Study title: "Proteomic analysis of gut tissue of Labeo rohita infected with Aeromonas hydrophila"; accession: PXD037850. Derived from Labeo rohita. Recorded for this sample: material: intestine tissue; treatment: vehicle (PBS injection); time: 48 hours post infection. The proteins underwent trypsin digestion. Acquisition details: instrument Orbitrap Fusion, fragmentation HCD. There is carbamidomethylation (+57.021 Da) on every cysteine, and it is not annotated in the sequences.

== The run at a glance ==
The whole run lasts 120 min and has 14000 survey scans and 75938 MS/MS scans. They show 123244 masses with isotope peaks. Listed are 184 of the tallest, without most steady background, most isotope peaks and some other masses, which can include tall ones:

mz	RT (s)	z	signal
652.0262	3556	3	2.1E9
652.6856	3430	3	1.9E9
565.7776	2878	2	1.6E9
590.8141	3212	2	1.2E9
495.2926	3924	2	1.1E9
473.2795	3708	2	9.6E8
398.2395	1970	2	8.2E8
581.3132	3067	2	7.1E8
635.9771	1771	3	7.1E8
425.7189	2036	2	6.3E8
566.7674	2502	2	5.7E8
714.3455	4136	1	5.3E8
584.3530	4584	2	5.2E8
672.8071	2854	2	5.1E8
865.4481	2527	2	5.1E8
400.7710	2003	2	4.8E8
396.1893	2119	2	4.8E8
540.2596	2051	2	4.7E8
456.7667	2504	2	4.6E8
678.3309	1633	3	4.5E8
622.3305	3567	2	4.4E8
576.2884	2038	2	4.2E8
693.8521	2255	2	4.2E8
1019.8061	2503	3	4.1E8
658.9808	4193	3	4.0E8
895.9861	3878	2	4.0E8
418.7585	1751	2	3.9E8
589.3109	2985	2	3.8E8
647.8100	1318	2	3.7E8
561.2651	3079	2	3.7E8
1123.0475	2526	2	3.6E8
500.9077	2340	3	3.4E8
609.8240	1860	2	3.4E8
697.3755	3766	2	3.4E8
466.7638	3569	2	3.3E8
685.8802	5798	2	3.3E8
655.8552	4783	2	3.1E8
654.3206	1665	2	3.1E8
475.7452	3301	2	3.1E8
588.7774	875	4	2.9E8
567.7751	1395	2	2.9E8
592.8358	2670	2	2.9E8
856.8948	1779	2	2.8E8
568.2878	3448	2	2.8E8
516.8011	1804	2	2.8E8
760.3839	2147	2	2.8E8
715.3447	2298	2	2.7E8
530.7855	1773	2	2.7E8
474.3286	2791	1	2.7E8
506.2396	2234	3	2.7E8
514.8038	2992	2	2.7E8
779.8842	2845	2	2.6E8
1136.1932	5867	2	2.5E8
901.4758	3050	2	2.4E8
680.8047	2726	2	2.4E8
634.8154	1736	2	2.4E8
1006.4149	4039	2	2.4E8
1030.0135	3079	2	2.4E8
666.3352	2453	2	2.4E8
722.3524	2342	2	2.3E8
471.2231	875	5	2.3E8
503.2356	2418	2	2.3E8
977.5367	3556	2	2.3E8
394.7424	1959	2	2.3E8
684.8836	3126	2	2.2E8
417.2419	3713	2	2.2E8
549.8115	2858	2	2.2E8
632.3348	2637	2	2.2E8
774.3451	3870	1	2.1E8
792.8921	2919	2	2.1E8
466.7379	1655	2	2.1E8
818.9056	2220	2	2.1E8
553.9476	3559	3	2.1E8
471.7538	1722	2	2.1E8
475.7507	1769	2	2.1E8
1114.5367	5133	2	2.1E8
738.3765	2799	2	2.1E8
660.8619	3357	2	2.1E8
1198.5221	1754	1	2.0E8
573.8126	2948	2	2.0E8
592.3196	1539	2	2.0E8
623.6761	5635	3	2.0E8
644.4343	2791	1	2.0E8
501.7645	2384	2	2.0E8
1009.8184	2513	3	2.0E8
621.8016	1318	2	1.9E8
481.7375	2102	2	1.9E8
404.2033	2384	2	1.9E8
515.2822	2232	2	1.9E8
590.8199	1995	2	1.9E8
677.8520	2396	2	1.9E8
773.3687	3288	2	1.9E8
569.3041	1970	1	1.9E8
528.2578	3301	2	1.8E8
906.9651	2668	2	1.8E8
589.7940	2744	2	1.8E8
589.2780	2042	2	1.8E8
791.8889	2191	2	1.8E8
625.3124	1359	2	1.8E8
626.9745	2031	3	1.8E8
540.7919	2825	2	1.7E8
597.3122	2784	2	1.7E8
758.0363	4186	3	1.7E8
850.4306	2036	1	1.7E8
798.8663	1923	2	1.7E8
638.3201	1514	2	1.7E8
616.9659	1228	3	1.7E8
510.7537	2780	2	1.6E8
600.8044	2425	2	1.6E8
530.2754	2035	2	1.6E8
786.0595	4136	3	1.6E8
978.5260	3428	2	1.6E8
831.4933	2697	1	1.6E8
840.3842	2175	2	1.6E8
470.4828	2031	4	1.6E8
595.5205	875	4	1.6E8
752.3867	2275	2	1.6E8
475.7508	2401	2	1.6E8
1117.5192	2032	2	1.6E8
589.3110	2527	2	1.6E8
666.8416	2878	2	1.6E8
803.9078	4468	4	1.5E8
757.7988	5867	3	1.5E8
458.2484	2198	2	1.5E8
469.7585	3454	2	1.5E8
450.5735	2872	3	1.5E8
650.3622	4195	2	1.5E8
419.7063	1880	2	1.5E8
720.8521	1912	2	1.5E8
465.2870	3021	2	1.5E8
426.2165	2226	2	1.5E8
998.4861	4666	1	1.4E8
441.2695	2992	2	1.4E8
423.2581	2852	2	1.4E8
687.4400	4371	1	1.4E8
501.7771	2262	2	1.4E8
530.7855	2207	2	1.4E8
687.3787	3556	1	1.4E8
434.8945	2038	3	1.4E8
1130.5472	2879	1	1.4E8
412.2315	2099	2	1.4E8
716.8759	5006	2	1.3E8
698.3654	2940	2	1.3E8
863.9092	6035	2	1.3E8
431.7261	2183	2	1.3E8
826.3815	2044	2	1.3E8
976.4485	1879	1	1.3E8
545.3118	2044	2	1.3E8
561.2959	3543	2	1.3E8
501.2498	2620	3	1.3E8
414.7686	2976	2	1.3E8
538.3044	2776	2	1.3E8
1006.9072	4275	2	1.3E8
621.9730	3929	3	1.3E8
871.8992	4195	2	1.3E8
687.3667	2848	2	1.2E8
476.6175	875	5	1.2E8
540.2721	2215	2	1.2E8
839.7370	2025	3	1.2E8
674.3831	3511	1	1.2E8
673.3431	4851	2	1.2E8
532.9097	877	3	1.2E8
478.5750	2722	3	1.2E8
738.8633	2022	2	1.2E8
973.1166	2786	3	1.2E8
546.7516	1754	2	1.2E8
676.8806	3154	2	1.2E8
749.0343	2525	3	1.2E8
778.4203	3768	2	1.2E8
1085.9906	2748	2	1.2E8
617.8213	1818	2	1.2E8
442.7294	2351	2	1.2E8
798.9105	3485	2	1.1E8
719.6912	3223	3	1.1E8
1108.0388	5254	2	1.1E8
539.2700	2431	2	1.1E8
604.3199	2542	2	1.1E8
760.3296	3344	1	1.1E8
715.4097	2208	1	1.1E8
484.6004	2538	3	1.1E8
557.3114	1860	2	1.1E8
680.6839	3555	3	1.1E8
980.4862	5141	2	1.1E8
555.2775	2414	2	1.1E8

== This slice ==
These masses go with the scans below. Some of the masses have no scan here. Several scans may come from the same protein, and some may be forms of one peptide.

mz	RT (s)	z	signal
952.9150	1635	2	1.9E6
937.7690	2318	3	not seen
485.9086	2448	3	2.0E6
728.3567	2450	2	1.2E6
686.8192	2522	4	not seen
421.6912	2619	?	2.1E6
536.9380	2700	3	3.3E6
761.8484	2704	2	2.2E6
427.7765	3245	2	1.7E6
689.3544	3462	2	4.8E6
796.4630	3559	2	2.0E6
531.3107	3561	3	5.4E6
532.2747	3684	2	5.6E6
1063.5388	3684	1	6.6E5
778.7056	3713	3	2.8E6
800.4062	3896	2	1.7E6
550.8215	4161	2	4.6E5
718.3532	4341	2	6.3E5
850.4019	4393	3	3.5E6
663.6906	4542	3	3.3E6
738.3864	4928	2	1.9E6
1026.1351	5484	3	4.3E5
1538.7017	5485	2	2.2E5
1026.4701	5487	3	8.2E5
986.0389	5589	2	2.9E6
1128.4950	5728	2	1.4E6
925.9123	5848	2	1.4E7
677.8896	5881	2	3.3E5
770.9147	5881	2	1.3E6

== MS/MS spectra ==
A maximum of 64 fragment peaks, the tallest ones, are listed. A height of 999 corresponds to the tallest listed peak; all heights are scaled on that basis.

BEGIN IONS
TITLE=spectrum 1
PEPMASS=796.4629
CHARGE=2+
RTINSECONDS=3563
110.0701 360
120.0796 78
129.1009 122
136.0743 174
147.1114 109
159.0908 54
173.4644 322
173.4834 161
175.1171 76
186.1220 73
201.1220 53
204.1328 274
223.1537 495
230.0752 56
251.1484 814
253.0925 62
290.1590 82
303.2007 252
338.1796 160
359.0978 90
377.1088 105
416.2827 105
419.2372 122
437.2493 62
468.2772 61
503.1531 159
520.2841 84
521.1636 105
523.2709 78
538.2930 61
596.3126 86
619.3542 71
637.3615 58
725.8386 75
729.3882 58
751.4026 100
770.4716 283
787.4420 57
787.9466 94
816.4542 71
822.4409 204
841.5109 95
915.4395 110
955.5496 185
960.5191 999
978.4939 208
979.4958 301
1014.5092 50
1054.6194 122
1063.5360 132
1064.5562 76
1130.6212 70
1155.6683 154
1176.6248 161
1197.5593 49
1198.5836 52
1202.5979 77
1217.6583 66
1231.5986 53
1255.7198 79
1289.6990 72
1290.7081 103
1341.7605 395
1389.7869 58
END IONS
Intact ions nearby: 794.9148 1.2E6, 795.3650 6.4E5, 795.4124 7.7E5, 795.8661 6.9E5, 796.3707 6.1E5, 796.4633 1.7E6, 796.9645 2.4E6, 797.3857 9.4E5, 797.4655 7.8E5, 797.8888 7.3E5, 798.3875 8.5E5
Rank 1: HLSVTVNAPSGLIVGK, firm
Source protein: Transmembrane emp24 domain-containing 6-like protein (ROHU_005482, A0A498N363)
Ions assigned:
251.1484,b2
223.1537,a2
1341.7605,y14
110.0701,imm H
770.4716,y8
204.1328,y2
303.2007,y3
822.4409,b8
955.5496,y10
1176.6248,b12
338.1796,b3
1155.6683,y12
1063.5360,b11
419.2372,b4-H2O
129.1009,y1-H2O
1054.6194,y11
147.1114,y1
416.2827,y4
1290.7081,b13 isotope
751.4026,b7
841.5109,y9
787.9466,parent-NH3++
520.2841,b5-H2O
523.2709,b11-H2O++
186.1220,y2-H2O
1289.6990,b13
619.3542,b6-H2O
437.2493,b4
468.2772,int(PSGLI)
538.2930,b5
637.3615,b6
787.4420,parent-H2O++
201.1220,int(LS)

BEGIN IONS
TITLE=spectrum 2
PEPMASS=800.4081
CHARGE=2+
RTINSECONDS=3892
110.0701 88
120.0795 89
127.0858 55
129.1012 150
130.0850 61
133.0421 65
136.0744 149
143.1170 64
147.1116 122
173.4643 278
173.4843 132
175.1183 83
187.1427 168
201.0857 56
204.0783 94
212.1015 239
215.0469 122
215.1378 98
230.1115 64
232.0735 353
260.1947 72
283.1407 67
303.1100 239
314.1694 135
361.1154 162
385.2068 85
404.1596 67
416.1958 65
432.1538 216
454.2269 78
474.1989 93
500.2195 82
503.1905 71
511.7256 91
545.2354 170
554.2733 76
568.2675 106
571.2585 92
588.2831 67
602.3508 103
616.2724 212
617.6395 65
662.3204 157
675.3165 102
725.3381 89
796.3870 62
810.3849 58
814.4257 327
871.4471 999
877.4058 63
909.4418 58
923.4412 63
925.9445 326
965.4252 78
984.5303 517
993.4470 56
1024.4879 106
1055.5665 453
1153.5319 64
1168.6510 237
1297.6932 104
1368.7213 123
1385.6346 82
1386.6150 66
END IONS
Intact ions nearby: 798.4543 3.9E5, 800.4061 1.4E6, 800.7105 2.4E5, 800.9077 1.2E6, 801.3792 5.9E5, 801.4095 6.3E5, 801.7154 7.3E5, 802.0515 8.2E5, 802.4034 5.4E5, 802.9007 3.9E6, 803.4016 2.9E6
Rank 1: ACAELALGPDNEVLK, firm
Source protein: Aspartate aminotransferase (ROHU_004530, A0A498MQJ7)
Ions assigned:
871.4471,y8
984.5303,y9
1055.5665,y10
232.0735,b2
814.4257,y7
303.1100,b3
1168.6510,y11
432.1538,b4
616.2724,b6
545.2354,b5
361.1154,int(CAE)
129.1012,y1-H2O
314.1694,int(AEL)
1368.7213,y13
147.1116,y1
1297.6932,y12
602.3508,y5
204.0783,a2
474.1989,int(CAEL)
385.2068,int(AELA)
260.1947,y2
404.1596,a4
133.0421,imm C(cam)
130.0850,y1-NH3
201.0857,int(AE)

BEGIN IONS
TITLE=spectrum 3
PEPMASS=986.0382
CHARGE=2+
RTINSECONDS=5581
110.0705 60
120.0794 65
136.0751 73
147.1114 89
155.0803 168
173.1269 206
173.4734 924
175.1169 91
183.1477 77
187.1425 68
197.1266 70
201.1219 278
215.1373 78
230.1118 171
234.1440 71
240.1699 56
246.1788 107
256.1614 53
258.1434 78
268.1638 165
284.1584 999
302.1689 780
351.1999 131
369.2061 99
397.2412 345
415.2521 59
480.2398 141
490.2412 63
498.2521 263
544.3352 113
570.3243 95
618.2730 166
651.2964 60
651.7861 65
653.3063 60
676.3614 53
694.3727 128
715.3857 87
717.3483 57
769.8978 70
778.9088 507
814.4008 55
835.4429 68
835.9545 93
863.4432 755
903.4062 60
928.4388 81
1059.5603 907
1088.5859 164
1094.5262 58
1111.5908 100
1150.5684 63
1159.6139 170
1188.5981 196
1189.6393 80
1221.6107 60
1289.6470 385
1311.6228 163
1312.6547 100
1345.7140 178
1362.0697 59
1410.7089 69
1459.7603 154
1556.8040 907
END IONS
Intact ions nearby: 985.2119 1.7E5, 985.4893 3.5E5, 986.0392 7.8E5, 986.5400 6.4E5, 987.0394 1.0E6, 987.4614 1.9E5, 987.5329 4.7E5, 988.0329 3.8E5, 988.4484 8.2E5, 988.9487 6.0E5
Rank 1: SLTLPGLTEPVPLYEDVK, firm
Source protein: Multiple inositol polyphosphate phosphatase 1 (H4Q32_011007, A0ABQ8LUK5)
Ions assigned:
284.1584,b3-H2O
1059.5603,y9
1556.8040,y14
302.1689,b3
863.4432,y7
778.9088,y14++
1289.6470,y11
397.2412,b4-H2O
201.1219,b2
498.2521,int(PGLTE)
173.1269,a2
1188.5981,y10
155.0803,int(PG)
618.2730,int(PLYED)
268.1638,int(LPG)
1459.7603,y13
246.1788,y2
570.3243,int(PVPLY)
147.1114,y1
215.1373,int(LT)
136.0751,imm Y
197.1266,int(PV)
769.8978,y14-H2O++
835.4429,y15++
187.1425,int(LT-CO)
490.2412,y4
653.3063,y5
415.2521,b4

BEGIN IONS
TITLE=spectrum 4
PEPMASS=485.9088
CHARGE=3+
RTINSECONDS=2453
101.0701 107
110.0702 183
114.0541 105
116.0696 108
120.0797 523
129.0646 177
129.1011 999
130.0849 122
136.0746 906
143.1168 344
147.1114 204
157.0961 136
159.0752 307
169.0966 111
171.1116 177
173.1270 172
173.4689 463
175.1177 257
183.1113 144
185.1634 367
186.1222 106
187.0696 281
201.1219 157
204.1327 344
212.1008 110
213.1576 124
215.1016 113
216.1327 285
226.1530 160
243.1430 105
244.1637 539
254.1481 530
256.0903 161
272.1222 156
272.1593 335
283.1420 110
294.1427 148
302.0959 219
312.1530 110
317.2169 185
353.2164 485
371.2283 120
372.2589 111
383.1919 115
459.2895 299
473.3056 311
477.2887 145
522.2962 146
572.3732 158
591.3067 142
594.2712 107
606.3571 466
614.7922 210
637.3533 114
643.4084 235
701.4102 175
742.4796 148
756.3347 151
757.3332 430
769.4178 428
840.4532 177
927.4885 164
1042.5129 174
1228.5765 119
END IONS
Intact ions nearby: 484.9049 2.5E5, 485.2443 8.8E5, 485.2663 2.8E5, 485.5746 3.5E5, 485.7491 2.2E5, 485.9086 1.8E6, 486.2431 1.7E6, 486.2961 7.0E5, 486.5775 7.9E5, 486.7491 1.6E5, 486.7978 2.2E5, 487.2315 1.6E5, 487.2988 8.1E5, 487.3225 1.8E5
Rank 1: AGVDADSAYFSKPK, firm
Source protein: Dehydrogenase/reductase SDR family member 7 (H4Q32_009337, A0ABQ8M4T2)
Ions assigned:
129.1011,y1-H2O
136.0746,imm Y
244.1637,y2
120.0797,imm F
606.3571,y5
769.4178,y6
459.2895,y4
302.0959,int(DAD)
614.7922,y11++
147.1114,y1
840.4532,y7
129.0646,b2
1042.5129,y9
927.4885,y8
226.1530,y2-H2O
272.1222,int(GVD)
130.0849,y1-NH3
1228.5765,y11
372.2589,y3
101.0701,a2

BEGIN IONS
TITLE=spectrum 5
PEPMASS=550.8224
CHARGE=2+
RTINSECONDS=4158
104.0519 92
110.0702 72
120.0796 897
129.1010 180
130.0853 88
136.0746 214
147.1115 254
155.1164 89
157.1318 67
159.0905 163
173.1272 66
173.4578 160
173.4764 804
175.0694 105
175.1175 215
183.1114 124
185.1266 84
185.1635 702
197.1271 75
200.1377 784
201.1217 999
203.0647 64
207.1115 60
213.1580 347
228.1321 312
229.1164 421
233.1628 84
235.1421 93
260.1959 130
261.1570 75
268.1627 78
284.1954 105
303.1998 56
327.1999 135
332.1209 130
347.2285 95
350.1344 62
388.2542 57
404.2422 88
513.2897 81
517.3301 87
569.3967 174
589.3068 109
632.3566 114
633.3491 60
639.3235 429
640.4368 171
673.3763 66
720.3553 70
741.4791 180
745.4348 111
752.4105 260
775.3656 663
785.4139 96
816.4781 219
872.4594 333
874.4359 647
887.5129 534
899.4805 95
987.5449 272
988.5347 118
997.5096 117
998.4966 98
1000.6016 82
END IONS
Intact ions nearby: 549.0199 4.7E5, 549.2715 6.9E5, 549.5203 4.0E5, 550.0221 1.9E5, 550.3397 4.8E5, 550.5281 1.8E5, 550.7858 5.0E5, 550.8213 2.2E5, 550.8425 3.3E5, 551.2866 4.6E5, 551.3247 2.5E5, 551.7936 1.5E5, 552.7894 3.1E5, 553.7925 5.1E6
Rank 1: IDMTAPVLIK, firm
Source protein: Heme-binding protein 2 (H4Q32_009803, A0ABQ8MV03)
Ions assigned:
201.1217,a2
229.1164,b2
987.5449,y9
147.1115,y1
741.4791,y7
129.1010,y1-H2O
569.3967,y5
640.4368,y6
260.1959,y2
104.0519,imm M
130.0853,y1-NH3
268.1627,int(APV)
Probable second peptide in the scan: VLAALDLTGVK (2+), giving b2 213.1580, b3 284.1954, y3 303.1998, y5 517.3301, y6 632.3566, y7 745.4348, y8 816.4781, y9 887.5129, y10 1000.6016

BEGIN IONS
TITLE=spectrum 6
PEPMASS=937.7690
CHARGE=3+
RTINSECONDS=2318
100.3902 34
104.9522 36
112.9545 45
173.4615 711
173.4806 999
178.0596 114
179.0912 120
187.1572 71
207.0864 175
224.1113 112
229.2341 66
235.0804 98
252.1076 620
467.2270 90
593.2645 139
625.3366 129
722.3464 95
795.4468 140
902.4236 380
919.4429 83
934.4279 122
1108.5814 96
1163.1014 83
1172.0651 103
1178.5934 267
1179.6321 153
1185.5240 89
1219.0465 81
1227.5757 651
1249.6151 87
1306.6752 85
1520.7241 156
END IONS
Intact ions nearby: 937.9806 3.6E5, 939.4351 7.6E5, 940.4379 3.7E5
Rank 1: none found

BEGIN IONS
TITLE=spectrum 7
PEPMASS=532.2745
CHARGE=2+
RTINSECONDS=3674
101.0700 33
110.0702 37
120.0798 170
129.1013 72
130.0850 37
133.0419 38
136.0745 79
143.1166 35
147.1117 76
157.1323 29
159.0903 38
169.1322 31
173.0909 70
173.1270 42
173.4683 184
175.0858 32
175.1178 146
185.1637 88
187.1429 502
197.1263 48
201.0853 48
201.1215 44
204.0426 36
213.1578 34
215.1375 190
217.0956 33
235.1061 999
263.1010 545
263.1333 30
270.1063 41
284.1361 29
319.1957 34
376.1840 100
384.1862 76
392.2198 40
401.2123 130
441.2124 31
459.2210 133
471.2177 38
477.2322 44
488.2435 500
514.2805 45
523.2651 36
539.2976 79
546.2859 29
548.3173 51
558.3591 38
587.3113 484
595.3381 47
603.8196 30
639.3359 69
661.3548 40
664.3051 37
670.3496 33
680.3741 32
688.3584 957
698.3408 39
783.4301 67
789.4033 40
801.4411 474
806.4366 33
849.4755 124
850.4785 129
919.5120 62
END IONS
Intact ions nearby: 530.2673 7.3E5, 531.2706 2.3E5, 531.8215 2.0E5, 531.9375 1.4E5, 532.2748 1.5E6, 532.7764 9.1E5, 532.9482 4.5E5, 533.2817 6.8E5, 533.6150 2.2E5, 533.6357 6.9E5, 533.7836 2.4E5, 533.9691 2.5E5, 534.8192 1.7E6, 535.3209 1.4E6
Rank 1: DFLTVSPER, firm
Source protein: Dolichyl-diphosphooligosaccharide--protein glycosyltransferase subunit DAD1 (H4Q32_004552, A0ABQ8MYM0)
Ions assigned:
235.1061,a2
688.3584,y6
263.1010,b2
187.1429,int(LT-CO)
488.2435,y4
587.3113,y5
801.4411,y7
215.1375,int(LT)
120.0798,imm F
175.1178,y1
459.2210,b4-H2O
401.2123,y3
376.1840,b3
384.1862,y3-NH3
783.4301,y7-H2O
197.1263,int(LT-H2O)
201.1215,int(TV)
477.2322,b4
173.1270,int(TV-CO)
392.2198,y7-H2O++
471.2177,y4-NH3
523.2651,parent-H2O++
670.3496,y6-H2O

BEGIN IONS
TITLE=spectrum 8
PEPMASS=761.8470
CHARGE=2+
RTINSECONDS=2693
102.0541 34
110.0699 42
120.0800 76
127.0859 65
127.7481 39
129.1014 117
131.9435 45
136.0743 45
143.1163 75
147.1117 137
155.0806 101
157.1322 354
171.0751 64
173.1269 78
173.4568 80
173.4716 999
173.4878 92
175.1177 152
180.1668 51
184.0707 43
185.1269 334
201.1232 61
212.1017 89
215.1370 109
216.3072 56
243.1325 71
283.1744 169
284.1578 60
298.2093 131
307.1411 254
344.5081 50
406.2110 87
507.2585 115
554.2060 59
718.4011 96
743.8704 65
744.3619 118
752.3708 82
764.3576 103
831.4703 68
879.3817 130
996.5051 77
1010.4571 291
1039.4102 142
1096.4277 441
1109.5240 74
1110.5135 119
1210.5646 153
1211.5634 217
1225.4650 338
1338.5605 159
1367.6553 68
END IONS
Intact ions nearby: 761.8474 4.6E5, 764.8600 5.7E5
Rank 1: ALLEGCDQETVCK, firm
Source protein: Multiple inositol polyphosphate phosphatase 1 (H4Q32_011007, A0ABQ8LUK5)
Ions assigned:
1096.4277,y9
157.1322,a2
1225.4650,y10
185.1269,b2
307.1411,y2
1338.5605,y11
1039.4102,y8
147.1117,y1
298.2093,b3
879.3817,y7
129.1014,y1-H2O
507.2585,y4
764.3576,y6
406.2110,y3
102.0541,imm E

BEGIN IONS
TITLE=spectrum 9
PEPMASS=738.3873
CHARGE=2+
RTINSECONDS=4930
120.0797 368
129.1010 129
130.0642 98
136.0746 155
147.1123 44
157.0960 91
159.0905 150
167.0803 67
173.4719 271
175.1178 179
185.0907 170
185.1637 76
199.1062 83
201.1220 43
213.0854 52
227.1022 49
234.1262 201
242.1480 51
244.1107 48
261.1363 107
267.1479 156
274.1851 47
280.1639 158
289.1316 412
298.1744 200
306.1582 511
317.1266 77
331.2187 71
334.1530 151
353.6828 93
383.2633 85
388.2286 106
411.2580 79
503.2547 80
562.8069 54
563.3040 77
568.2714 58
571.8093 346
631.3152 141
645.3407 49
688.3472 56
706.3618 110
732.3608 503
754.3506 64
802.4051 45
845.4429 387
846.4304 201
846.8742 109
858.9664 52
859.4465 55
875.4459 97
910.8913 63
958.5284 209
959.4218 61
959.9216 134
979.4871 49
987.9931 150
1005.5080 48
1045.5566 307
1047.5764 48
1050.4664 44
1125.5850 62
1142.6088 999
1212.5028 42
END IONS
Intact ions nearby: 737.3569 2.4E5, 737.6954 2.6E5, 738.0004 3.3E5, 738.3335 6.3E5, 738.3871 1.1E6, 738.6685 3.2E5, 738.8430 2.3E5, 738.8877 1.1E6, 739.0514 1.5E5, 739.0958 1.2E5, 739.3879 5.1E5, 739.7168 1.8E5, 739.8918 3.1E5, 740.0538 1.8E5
Rank 1: WFPSLLTQDNVR, firm
Source protein: Multiple inositol polyphosphate phosphatase 1 (H4Q32_011007, A0ABQ8LUK5)
Ions assigned:
1142.6088,y10
306.1582,a2
732.3608,y6
845.4429,b7
120.0797,imm F
571.8093,y10++
1045.5566,y9
958.5284,y8
298.1744,int(PSL)
175.1178,y1
185.0907,int(PS)
280.1639,int(PSL-H2O)
334.1530,b2
159.0905,imm W
631.3152,b5
388.2286,y3
157.0960,int(PS-CO)
503.2547,y4
411.2580,int(PSLL)
167.0803,int(PS-H2O)
1125.5850,y10-NH3
562.8069,y10-H2O++
645.3407,y11++
274.1851,y2
201.1220,int(SL)

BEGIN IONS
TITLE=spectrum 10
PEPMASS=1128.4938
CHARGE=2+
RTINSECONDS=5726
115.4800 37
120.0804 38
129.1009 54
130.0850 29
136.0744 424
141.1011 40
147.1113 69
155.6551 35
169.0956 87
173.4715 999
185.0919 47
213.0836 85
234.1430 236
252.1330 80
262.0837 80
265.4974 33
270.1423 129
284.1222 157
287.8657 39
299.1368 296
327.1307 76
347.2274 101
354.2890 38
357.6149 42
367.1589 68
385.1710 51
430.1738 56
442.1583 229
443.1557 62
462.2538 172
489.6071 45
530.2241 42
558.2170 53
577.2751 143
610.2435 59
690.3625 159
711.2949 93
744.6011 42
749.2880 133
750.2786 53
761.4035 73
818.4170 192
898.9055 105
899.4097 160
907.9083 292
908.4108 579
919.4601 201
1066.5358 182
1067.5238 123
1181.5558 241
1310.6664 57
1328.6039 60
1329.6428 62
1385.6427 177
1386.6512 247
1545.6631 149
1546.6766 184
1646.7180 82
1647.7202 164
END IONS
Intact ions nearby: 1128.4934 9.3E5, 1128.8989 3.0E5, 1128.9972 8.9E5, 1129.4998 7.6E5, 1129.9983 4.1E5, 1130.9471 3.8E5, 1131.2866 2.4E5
Rank 1: YYDPATCGFDFTGALDDISK, firm
Source protein: Aspartate aminotransferase (ROHU_004530, A0A498MQJ7)
Ions assigned:
908.4108,y17++ isotope
136.0744,imm Y
299.1368,a2
907.9083,y17++
1386.6512,y13 isotope
1181.5558,y11
234.1430,y2
442.1583,b3
919.4601,y9
818.4170,y8
1546.6766,y14 isotope
1066.5358,y10
1385.6427,y13
462.2538,y4
899.4097,y17-NH3++
690.3625,y6
284.1222,int(DPA)
1545.6631,y14
577.2751,y5
270.1423,int(PAT)
898.9055,y17-H2O++
347.2274,y3
711.2949,b6
169.0956,int(PA)
213.0836,int(DP)
1646.7180,y15
262.0837,int(TC)
252.1330,int(PAT-H2O)
327.1307,b2
761.4035,y7
147.1113,y1
1328.6039,y12
610.2435,b5
430.1738,int(PATC)
129.1009,y1-H2O
385.1710,int(DPAT)
185.0919,int(DP-CO)
141.1011,int(PA-CO)
120.0804,imm F
130.0850,y1-NH3

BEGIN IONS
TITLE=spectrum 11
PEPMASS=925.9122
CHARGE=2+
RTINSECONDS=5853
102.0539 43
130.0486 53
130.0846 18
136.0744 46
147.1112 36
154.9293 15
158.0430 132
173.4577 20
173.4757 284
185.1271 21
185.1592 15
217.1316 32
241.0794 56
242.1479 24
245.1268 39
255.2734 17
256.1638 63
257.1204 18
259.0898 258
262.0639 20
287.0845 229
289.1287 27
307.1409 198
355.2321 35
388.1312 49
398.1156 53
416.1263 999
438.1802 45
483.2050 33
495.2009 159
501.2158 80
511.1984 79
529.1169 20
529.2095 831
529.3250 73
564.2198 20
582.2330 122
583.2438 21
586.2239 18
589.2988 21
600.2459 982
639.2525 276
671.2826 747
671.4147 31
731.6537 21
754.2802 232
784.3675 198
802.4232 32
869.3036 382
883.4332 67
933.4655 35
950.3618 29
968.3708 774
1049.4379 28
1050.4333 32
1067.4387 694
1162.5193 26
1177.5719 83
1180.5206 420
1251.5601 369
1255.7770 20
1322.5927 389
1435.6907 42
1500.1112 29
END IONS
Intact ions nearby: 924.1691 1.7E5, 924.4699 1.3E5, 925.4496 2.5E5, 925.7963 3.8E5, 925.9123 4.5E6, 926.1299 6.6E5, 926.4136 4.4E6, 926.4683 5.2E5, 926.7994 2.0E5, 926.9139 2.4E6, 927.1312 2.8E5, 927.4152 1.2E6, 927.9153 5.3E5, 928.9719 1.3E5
Rank 1: no peptide assigned

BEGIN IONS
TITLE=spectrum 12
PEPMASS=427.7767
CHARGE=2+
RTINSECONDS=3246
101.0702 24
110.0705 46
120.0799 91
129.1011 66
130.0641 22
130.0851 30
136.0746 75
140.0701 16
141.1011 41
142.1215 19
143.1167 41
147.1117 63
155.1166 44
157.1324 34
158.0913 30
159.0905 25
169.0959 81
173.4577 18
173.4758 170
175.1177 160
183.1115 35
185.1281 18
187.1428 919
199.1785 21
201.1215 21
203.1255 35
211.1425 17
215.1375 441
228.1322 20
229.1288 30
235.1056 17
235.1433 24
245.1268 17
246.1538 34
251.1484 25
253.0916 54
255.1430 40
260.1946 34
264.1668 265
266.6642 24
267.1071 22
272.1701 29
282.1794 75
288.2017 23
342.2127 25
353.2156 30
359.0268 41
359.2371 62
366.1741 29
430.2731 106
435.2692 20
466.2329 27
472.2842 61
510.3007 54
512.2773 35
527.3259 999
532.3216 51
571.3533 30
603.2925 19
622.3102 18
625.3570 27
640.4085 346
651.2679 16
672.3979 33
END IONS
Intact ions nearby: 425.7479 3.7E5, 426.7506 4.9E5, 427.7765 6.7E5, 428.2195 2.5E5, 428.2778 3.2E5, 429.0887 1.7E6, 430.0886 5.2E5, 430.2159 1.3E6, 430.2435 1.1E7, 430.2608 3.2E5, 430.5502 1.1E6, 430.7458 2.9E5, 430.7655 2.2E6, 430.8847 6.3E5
Rank 1: TIIPAIAR, firm
Source protein: Multiple inositol polyphosphate phosphatase 1 (H4Q32_011007, A0ABQ8LUK5)
Ions assigned:
527.3259,y5
187.1428,a2
215.1375,b2
640.4085,y6
264.1668,y5++
175.1177,y1
430.2731,y4
169.0959,int(PA)
282.1794,int(IPA)
359.2371,y3
510.3007,y5-NH3
141.1011,int(PA-CO)
246.1538,y2
157.1324,int(AI-CO)
229.1288,y2-NH3
158.0913,y1-NH3
353.2156,int(PAIA)
342.2127,y3-NH3
185.1281,int(AI)
211.1425,int(IP)

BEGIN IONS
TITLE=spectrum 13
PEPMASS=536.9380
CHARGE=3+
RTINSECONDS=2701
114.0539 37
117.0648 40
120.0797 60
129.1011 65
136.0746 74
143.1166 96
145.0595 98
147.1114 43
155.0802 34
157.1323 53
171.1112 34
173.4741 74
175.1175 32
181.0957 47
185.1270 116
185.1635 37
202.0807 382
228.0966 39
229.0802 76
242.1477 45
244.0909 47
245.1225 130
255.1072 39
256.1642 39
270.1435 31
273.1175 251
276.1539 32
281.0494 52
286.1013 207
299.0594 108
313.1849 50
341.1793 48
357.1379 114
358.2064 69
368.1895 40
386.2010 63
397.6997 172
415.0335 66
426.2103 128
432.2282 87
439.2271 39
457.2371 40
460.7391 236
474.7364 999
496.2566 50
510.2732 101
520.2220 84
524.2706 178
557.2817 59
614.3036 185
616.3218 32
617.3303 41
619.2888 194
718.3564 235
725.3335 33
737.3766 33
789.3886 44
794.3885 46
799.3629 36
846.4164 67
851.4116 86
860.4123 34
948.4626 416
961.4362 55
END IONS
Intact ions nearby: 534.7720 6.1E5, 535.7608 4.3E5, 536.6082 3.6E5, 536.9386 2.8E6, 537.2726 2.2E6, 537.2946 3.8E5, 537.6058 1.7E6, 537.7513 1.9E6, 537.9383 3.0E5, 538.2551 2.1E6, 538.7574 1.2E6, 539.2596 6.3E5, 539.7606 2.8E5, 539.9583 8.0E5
Rank 1: KPSPHNGSVSGALDDK, fair
Source protein: b(0,+)-type amino acid transporter 1 (ROHU_037010, A0A498ME32), if the peptide is right
Ions assigned:
474.7364,y10++
948.4626,y10
718.3564,b7
129.1011,y1-H2O
313.1849,b3
496.2566,b10++
242.1477,int(GAL)
147.1114,y1

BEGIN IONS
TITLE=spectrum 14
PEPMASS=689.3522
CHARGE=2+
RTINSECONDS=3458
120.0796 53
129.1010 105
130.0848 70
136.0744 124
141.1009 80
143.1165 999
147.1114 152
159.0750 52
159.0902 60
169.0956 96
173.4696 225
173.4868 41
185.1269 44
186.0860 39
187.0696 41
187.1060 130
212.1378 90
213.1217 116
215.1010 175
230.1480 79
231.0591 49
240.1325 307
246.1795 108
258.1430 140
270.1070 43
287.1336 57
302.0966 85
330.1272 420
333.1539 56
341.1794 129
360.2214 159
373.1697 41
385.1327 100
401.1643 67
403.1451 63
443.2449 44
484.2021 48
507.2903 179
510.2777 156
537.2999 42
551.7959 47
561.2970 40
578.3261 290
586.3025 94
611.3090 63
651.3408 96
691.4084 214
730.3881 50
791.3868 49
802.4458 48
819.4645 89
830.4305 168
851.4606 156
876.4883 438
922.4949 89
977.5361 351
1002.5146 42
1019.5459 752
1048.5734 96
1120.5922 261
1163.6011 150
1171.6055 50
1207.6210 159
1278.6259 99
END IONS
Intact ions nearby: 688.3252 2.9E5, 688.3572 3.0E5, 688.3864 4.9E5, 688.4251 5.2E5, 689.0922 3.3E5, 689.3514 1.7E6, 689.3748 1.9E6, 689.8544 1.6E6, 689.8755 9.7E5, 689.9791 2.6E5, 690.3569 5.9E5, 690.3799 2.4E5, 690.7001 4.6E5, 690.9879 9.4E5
Rank 1: VDDATGQIAFNVK, firm
Source protein: Transmembrane emp24 domain-containing 6-like protein (ROHU_005482, A0A498N363)
Ions assigned:
876.4883,y8
330.1272,b3
977.5361,y9
578.3261,y5
691.4084,y6
507.2903,y4
215.1010,b2
360.2214,y3
147.1114,y1
1163.6011,y11
187.1060,a2
246.1795,y2
129.1010,y1-H2O
1278.6259,y12
1048.5734,y10
819.4645,y7
302.0966,int(DDA)
130.0848,y1-NH3
401.1643,b4
403.1451,int(DDAT)
287.1336,int(TGQ)
333.1539,int(AFN)
120.0796,imm F
802.4458,y7-NH3
484.2021,b5-H2O
373.1697,a4
561.2970,y5-NH3

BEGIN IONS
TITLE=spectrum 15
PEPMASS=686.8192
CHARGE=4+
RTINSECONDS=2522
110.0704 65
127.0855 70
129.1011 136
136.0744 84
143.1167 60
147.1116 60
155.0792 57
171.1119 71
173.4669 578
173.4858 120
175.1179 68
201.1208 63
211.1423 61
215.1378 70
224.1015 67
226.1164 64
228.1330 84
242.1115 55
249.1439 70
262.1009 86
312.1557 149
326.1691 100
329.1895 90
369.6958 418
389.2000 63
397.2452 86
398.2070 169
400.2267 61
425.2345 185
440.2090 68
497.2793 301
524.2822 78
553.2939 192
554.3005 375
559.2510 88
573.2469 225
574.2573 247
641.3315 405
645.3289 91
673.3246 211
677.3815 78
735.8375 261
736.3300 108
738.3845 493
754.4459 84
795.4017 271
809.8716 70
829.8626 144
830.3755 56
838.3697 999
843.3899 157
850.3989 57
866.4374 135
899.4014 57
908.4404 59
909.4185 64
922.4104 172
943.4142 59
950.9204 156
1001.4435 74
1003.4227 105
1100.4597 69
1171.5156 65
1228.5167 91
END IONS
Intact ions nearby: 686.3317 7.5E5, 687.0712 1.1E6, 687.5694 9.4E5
Rank 1: no peptide assigned

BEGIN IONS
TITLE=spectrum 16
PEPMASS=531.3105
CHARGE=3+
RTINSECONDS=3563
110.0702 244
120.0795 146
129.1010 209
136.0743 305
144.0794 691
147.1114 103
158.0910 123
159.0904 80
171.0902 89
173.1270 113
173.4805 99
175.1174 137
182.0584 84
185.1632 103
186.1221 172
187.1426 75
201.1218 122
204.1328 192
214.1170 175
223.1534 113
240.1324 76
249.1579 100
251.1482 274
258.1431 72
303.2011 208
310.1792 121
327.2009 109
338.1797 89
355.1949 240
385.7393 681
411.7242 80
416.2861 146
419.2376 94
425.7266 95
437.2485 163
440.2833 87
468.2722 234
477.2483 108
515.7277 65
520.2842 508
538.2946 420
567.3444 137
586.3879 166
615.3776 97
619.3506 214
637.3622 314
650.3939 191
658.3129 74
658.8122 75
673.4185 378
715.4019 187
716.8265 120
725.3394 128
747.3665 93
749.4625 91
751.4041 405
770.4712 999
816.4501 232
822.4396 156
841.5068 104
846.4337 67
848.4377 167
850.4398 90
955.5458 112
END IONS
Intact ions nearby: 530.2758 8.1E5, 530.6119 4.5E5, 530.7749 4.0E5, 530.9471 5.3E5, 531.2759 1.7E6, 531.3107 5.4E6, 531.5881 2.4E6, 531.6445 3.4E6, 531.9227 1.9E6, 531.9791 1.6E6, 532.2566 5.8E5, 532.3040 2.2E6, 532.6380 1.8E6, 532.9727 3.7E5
Same neutral mass as scan 1, at another charge and at about the same time. Recurring here: that scan's b8, y1, y2, y3, y4, y8, y9 and y10.
Rank 1: HLSVTVNAPSGLIVGK, firm
Source protein: Transmembrane emp24 domain-containing 6-like protein (ROHU_005482, A0A498N363)
Ions assigned:
770.4712,y8
385.7393,y8++
520.2842,b5-H2O
538.2946,b5
751.4041,b7
673.4185,y7
637.3622,b6
251.1482,b2
110.0702,imm H
355.1949,int(PSGL)
619.3506,b6-H2O
129.1010,y1-H2O
303.2011,y3
204.1328,y2
214.1170,int(VN)
186.1221,y2-H2O
586.3879,y6
437.2485,b4
822.4396,b8
416.2861,y4
567.3444,int(PSGLIV)
201.1218,int(LS)
310.1792,b6-H2O++
223.1534,a2
173.1270,int(LS-CO)
955.5458,y10
841.5068,y9
147.1114,y1
419.2376,b4-H2O
338.1797,b3
411.7242,b8++
240.1324,int(SGL-H2O)
258.1431,int(SGL)

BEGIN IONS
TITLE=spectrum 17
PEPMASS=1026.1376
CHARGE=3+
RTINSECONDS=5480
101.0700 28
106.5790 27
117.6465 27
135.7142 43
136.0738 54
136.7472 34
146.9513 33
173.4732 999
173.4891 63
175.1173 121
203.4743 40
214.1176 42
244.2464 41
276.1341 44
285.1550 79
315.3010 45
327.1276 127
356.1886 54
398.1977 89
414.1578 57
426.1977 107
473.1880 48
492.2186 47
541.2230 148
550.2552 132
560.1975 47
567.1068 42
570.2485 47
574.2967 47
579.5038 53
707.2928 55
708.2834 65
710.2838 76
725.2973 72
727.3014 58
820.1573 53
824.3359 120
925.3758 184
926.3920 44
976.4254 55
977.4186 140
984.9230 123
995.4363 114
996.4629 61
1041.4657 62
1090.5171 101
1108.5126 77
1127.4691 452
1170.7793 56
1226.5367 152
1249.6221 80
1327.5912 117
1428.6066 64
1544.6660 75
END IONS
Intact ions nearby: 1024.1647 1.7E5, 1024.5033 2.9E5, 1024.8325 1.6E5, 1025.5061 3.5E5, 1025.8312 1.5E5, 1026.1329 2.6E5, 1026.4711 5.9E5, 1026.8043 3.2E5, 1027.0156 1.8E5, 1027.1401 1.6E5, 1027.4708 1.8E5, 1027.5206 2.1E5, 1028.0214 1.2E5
Rank 1: TDQSYTWLIPDNVDTTVTTTNCPYDR, good
Source protein: Deoxyribonuclease-1-like protein (ROHU_005692, A0A498MXI9)
Ions assigned:
1127.4691,y9
925.3758,y7
1226.5367,y10
541.2230,int(PDNVD)
977.4186,b8-H2O
550.2552,y4
327.1276,b3-H2O
984.9230,y17++
175.1173,y1
824.3359,y6
1327.5912,y11
995.4363,b8
426.1977,int(PDNV)
1090.5171,b9-H2O
1108.5126,b9
710.2838,y5
1041.4657,y18++
414.1578,b4-H2O
136.0738,imm Y
214.1176,int(NV)
101.0700,imm Q

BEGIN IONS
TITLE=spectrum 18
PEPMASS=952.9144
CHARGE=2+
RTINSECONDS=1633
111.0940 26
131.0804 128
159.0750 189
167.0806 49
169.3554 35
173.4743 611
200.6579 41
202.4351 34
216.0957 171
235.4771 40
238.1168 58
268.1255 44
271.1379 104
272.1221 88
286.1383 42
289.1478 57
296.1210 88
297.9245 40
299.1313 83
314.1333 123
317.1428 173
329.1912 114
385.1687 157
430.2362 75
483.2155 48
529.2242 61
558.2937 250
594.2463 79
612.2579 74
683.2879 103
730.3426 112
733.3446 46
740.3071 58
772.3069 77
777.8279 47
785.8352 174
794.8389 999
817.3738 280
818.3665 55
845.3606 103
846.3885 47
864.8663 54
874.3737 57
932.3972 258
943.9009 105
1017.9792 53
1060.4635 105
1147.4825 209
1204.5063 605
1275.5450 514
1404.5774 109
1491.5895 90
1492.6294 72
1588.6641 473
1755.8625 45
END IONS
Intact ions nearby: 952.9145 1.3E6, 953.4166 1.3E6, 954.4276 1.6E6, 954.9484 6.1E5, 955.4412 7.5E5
Rank 1: SAGTPSEAGSQDSGDGATGPR, firm
Source protein: Cytoplasmic dynein 1 intermediate chain 2 isoform X4 (ROHU_032535, A0A498LP67)
Ions assigned:
794.8389,y17++
1204.5063,y13
1275.5450,y14
1588.6641,y17
817.3738,y9
932.3972,y10
558.2937,y6
1147.4825,y12
159.0750,b2
785.8352,y17-H2O++
317.1428,b4
216.0957,b3
385.1687,int(PSEA)
131.0804,a2
314.1333,int(PSE)
329.1912,y3
730.3426,y8
1404.5774,y15
1060.4635,y11
943.9009,parent-H2O++
683.2879,b8-H2O
845.3606,b10
296.1210,int(PSE-H2O)
299.1313,b4-H2O
594.2463,y13-NH3++
430.2362,y4
612.2579,b7-H2O
529.2242,int(PSEAGS)
740.3071,b9-H2O
289.1478,a4
864.8663,y19-H2O++
483.2155,b6-H2O
268.1255,int(TPS-H2O)
286.1383,int(TPS)

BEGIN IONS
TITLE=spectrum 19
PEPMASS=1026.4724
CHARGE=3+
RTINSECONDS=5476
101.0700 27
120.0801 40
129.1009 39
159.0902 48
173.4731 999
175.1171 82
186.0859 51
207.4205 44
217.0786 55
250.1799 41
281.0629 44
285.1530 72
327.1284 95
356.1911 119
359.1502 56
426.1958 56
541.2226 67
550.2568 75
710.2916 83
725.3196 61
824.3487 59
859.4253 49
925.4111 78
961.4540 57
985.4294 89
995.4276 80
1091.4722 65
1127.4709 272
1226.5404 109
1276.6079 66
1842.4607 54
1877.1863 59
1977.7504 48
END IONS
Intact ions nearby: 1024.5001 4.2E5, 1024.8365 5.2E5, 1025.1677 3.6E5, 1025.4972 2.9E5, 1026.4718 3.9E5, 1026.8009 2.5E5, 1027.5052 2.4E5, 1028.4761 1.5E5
Rank 1: TDQSYTWLIPDNVDTTVTTTNCPYDR with an M+1 precursor, fair; else TDQSYTWLIPDN[+0.9840]VDTTVTTTNCPYDR, speculative
Either deamidation, or the instrument picked a heavier isotope.
Source protein: Deoxyribonuclease-1-like protein (ROHU_005692, A0A498MXI9)
Ions assigned for the leading candidate:
1127.4709,y9
1226.5404,y10
327.1284,b3-H2O
710.2916,y5
175.1171,y1
995.4276,b8
550.2568,y4
541.2226,int(PDNVD)
824.3487,y6
426.1958,int(PDNV)
217.0786,b2
159.0902,imm W
101.0700,imm Q

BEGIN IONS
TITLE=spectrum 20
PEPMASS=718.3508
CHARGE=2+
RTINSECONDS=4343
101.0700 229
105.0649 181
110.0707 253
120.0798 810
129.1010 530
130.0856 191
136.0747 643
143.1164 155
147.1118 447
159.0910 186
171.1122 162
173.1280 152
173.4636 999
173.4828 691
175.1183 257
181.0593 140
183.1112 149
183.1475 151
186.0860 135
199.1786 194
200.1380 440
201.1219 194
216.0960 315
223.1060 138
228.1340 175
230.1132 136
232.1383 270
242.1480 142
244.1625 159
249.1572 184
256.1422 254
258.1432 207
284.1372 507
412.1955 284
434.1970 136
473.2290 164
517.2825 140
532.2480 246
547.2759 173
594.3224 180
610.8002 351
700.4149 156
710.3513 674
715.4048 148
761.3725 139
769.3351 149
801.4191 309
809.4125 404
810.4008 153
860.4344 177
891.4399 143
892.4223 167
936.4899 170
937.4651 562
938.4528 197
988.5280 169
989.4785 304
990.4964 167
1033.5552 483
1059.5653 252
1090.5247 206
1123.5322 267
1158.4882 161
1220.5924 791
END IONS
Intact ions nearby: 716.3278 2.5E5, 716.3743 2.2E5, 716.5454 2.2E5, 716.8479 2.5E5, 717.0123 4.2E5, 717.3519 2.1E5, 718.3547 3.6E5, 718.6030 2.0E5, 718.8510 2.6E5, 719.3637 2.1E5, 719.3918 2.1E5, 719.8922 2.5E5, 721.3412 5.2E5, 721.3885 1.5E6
Rank 1: SQPWQVYLSDGR, firm
Source protein: trypsin (H4Q32_027918, A0ABQ8LE24)
Ions assigned:
1220.5924,y10
710.3513,y6
136.0747,imm Y
937.4651,y8
809.4125,y7
610.8002,y10++
216.0960,b2
412.1955,int(QPW)
232.1383,y2
1123.5322,y9
175.1183,y1
101.0700,imm Q
159.0910,imm W
547.2759,y5
434.1970,y4

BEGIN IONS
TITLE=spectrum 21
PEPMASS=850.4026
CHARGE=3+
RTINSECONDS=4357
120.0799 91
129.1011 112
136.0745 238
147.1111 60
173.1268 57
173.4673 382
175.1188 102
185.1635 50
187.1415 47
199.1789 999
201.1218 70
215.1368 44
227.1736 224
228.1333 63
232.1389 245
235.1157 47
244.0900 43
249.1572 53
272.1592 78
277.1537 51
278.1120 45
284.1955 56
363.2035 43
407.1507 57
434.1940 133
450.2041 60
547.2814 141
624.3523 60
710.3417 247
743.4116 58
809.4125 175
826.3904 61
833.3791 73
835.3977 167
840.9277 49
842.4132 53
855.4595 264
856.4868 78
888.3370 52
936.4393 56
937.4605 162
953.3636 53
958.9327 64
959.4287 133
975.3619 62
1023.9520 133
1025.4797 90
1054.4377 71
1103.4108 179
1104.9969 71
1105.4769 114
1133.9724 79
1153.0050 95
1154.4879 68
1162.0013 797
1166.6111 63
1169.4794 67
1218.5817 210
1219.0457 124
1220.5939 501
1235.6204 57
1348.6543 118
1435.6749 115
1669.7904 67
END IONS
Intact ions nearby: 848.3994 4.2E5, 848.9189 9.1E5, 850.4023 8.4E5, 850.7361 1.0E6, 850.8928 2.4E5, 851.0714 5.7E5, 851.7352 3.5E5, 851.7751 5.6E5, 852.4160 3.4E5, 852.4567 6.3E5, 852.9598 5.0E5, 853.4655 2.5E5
Against scan 20, the neutral mass is about 1113.50 Da heavier. Recurring here: scan 20's y1, y2, y4, y5, y6, y7, y8 and y10.
Rank 1: IIGGYECSPHSQPWQVYLSDGR, firm
Source protein: trypsin (H4Q32_027918, A0ABQ8LE24)
Ions assigned:
199.1789,a2
1162.0013,y20++
1220.5939,y10
710.3417,y6
232.1389,y2
136.0745,imm Y
227.1736,b2
809.4125,y7
835.3977,y14++
937.4605,y8
547.2814,y5
434.1940,y4
959.4287,b9-H2O
1348.6543,y11
1435.6749,y12
175.1188,y1
1153.0050,y20-H2O++
1104.9969,y18++
201.1218,int(LS)
1669.7904,y14
958.9327,y16++
228.1333,int(QV)
826.3904,y14-H2O++
450.2041,int(PHSQ)
407.1507,int(GGYE)
173.1268,int(LS-CO)
284.1955,b3
249.1572,int(YL-CO)
277.1537,int(YL)
235.1157,int(PH)
278.1120,int(GGY)

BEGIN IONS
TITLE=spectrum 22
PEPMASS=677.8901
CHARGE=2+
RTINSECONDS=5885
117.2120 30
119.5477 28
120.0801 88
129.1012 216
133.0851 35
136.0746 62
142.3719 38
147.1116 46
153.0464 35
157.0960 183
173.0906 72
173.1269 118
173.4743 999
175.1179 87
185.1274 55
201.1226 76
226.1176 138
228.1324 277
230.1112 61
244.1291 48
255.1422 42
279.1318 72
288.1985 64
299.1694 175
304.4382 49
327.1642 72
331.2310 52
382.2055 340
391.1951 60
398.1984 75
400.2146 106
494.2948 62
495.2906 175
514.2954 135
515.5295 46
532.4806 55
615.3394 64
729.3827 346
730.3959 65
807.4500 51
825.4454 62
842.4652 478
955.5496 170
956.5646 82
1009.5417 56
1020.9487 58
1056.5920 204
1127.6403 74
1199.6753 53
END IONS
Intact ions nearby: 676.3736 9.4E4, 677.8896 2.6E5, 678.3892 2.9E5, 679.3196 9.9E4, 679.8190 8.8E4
Rank 1: [+43.0058]-IAATILNTPELR, good
Source protein: Aspartate aminotransferase (ROHU_004530, A0A498MQJ7)
Ions assigned:
842.4652,y7
729.3827,y6
382.2055,b4-H2O
228.1324,b2
129.1012,a1
1056.5920,y9
157.0960,b1
299.1694,b3
495.2906,b5-H2O
955.5496,y8
226.1176,int(AAT-H2O)
514.2954,y4
400.2146,b4
175.1179,y1
1127.6403,y10
173.0906,int(AT)
288.1985,y2
615.3394,y5
825.4454,y7-NH3
244.1291,int(AAT)

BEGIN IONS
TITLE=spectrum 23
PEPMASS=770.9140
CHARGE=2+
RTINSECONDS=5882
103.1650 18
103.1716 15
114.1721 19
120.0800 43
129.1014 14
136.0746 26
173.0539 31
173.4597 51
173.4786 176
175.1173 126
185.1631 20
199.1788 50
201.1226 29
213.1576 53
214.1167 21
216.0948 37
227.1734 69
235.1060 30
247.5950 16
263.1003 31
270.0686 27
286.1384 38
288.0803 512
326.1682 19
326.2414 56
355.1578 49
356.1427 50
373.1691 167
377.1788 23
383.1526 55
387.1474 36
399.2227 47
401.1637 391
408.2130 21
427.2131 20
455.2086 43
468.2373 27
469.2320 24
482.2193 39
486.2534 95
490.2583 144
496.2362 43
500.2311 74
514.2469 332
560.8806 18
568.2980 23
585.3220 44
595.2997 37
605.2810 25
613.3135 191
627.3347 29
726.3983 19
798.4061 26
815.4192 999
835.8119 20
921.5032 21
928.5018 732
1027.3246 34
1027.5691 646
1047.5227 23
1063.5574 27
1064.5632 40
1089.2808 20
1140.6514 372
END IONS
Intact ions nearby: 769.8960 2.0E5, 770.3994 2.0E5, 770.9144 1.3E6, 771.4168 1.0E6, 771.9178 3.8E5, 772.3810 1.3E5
Rank 1: DGDILVLPLDLSDR, firm
Source protein: Dehydrogenase/reductase SDR family member 7 (H4Q32_009337, A0ABQ8M4T2)
Ions assigned:
815.4192,y7
928.5018,y8
1027.5691,y9
288.0803,b3
401.1637,b4
1140.6514,y10
514.2469,b5
613.3135,b6
373.1691,a4
490.2583,y4
175.1173,y1
486.2534,a5
227.1734,int(IL)
326.2414,int(ILV)
383.1526,b4-H2O
213.1576,int(LV)
199.1788,int(IL-CO)
399.2227,int(GDIL)
585.3220,a6
496.2362,b5-H2O
286.1384,int(GDI)
595.2997,b6-H2O
173.0539,b2
201.1226,int(LS)
270.0686,b3-H2O
605.2810,y5
377.1788,y3
408.2130,y7++
185.1631,int(LV-CO)
326.1682,int(PLD)
726.3983,b7

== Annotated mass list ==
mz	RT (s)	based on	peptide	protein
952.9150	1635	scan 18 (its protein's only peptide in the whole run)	SAGTPSEAGSQDSGDGATGPR	Cytoplasmic dynein 1 intermediate chain 2 isoform X4 (A0A498LP67) (rests on one peptide)
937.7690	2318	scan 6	unknown	-
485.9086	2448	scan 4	AGVDADSAYFSKPK	Dehydrogenase/reductase SDR family member 7 (A0ABQ8M4T2)
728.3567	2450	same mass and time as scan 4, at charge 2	AGVDADSAYFSKPK	Dehydrogenase/reductase SDR family member 7 (A0ABQ8M4T2)
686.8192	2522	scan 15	unknown	-
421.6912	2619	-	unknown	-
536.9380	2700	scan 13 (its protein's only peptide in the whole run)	KPSPHNGSVSGALDDK (uncertain)	b(0,+)-type amino acid transporter 1 (A0A498ME32), if the peptide is right (rests on one peptide)
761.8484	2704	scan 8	ALLEGCDQETVCK	Multiple inositol polyphosphate phosphatase 1 (A0ABQ8LUK5)
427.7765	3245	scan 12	TIIPAIAR	Multiple inositol polyphosphate phosphatase 1 (A0ABQ8LUK5)
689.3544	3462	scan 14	VDDATGQIAFNVK	Transmembrane emp24 domain-containing 6-like protein (A0A498N363)
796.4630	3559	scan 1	HLSVTVNAPSGLIVGK	Transmembrane emp24 domain-containing 6-like protein (A0A498N363)
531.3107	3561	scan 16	HLSVTVNAPSGLIVGK	Transmembrane emp24 domain-containing 6-like protein (A0A498N363)
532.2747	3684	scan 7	DFLTVSPER	Dolichyl-diphosphooligosaccharide--protein glycosyltransferase subunit DAD1 (A0ABQ8MYM0)
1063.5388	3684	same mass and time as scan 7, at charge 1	DFLTVSPER	Dolichyl-diphosphooligosaccharide--protein glycosyltransferase subunit DAD1 (A0ABQ8MYM0)
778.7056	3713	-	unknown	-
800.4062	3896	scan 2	ACAELALGPDNEVLK	Aspartate aminotransferase (A0A498MQJ7)
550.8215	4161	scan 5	IDMTAPVLIK	Heme-binding protein 2 (A0ABQ8MV03)
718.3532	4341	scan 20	SQPWQVYLSDGR	trypsin (A0ABQ8LE24)
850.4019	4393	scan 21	IIGGYECSPHSQPWQVYLSDGR	trypsin (A0ABQ8LE24)
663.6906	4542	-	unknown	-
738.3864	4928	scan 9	WFPSLLTQDNVR	Multiple inositol polyphosphate phosphatase 1 (A0ABQ8LUK5)
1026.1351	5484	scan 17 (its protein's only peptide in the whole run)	TDQSYTWLIPDNVDTTVTTTNCPYDR	Deoxyribonuclease-1-like protein (A0A498MXI9) (rests on one peptide)
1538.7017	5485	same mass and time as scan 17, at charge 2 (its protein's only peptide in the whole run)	TDQSYTWLIPDNVDTTVTTTNCPYDR	Deoxyribonuclease-1-like protein (A0A498MXI9) (rests on one peptide)
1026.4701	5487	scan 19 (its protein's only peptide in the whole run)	TDQSYTWLIPDNVDTTVTTTNCPYDR with an M+1 precursor (uncertain)	Deoxyribonuclease-1-like protein (A0A498MXI9) (rests on one peptide)
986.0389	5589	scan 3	SLTLPGLTEPVPLYEDVK	Multiple inositol polyphosphate phosphatase 1 (A0ABQ8LUK5)
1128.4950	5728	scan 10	YYDPATCGFDFTGALDDISK	Aspartate aminotransferase (A0A498MQJ7)
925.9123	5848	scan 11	unknown	-
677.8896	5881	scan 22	[+43.0058]-IAATILNTPELR	Aspartate aminotransferase (A0A498MQJ7)
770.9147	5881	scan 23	DGDILVLPLDLSDR	Dehydrogenase/reductase SDR family member 7 (A0ABQ8M4T2)

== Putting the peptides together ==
- Scans 1, 14 and 16: 2 peptides of Transmembrane emp24 domain-containing 6-like protein (ROHU_005482, A0A498N363). These scans cover residues 1295-1323 of its 1454 residues.
- Scans 2, 10 and 22: 3 peptides of Aspartate aminotransferase (ROHU_004530, A0A498MQJ7). These scans cover residues 106-120, 159-178 and 304-315 of its 841 residues.
- Scans 3, 8, 9 and 12: 4 peptides of Multiple inositol polyphosphate phosphatase 1 (H4Q32_011007, A0ABQ8LUK5). These scans cover residues 35-42, 153-164, 411-428 and 433-445 of its 449 residues.
- Scans 4 and 23: 2 peptides of Dehydrogenase/reductase SDR family member 7 (H4Q32_009337, A0ABQ8M4T2). These scans cover residues 102-115 and 322-335 of its 339 residues.
- Scans 20 and 21: 2 peptides of trypsin (H4Q32_027918, A0ABQ8LE24). These scans cover residues 15-36 of its 220 residues.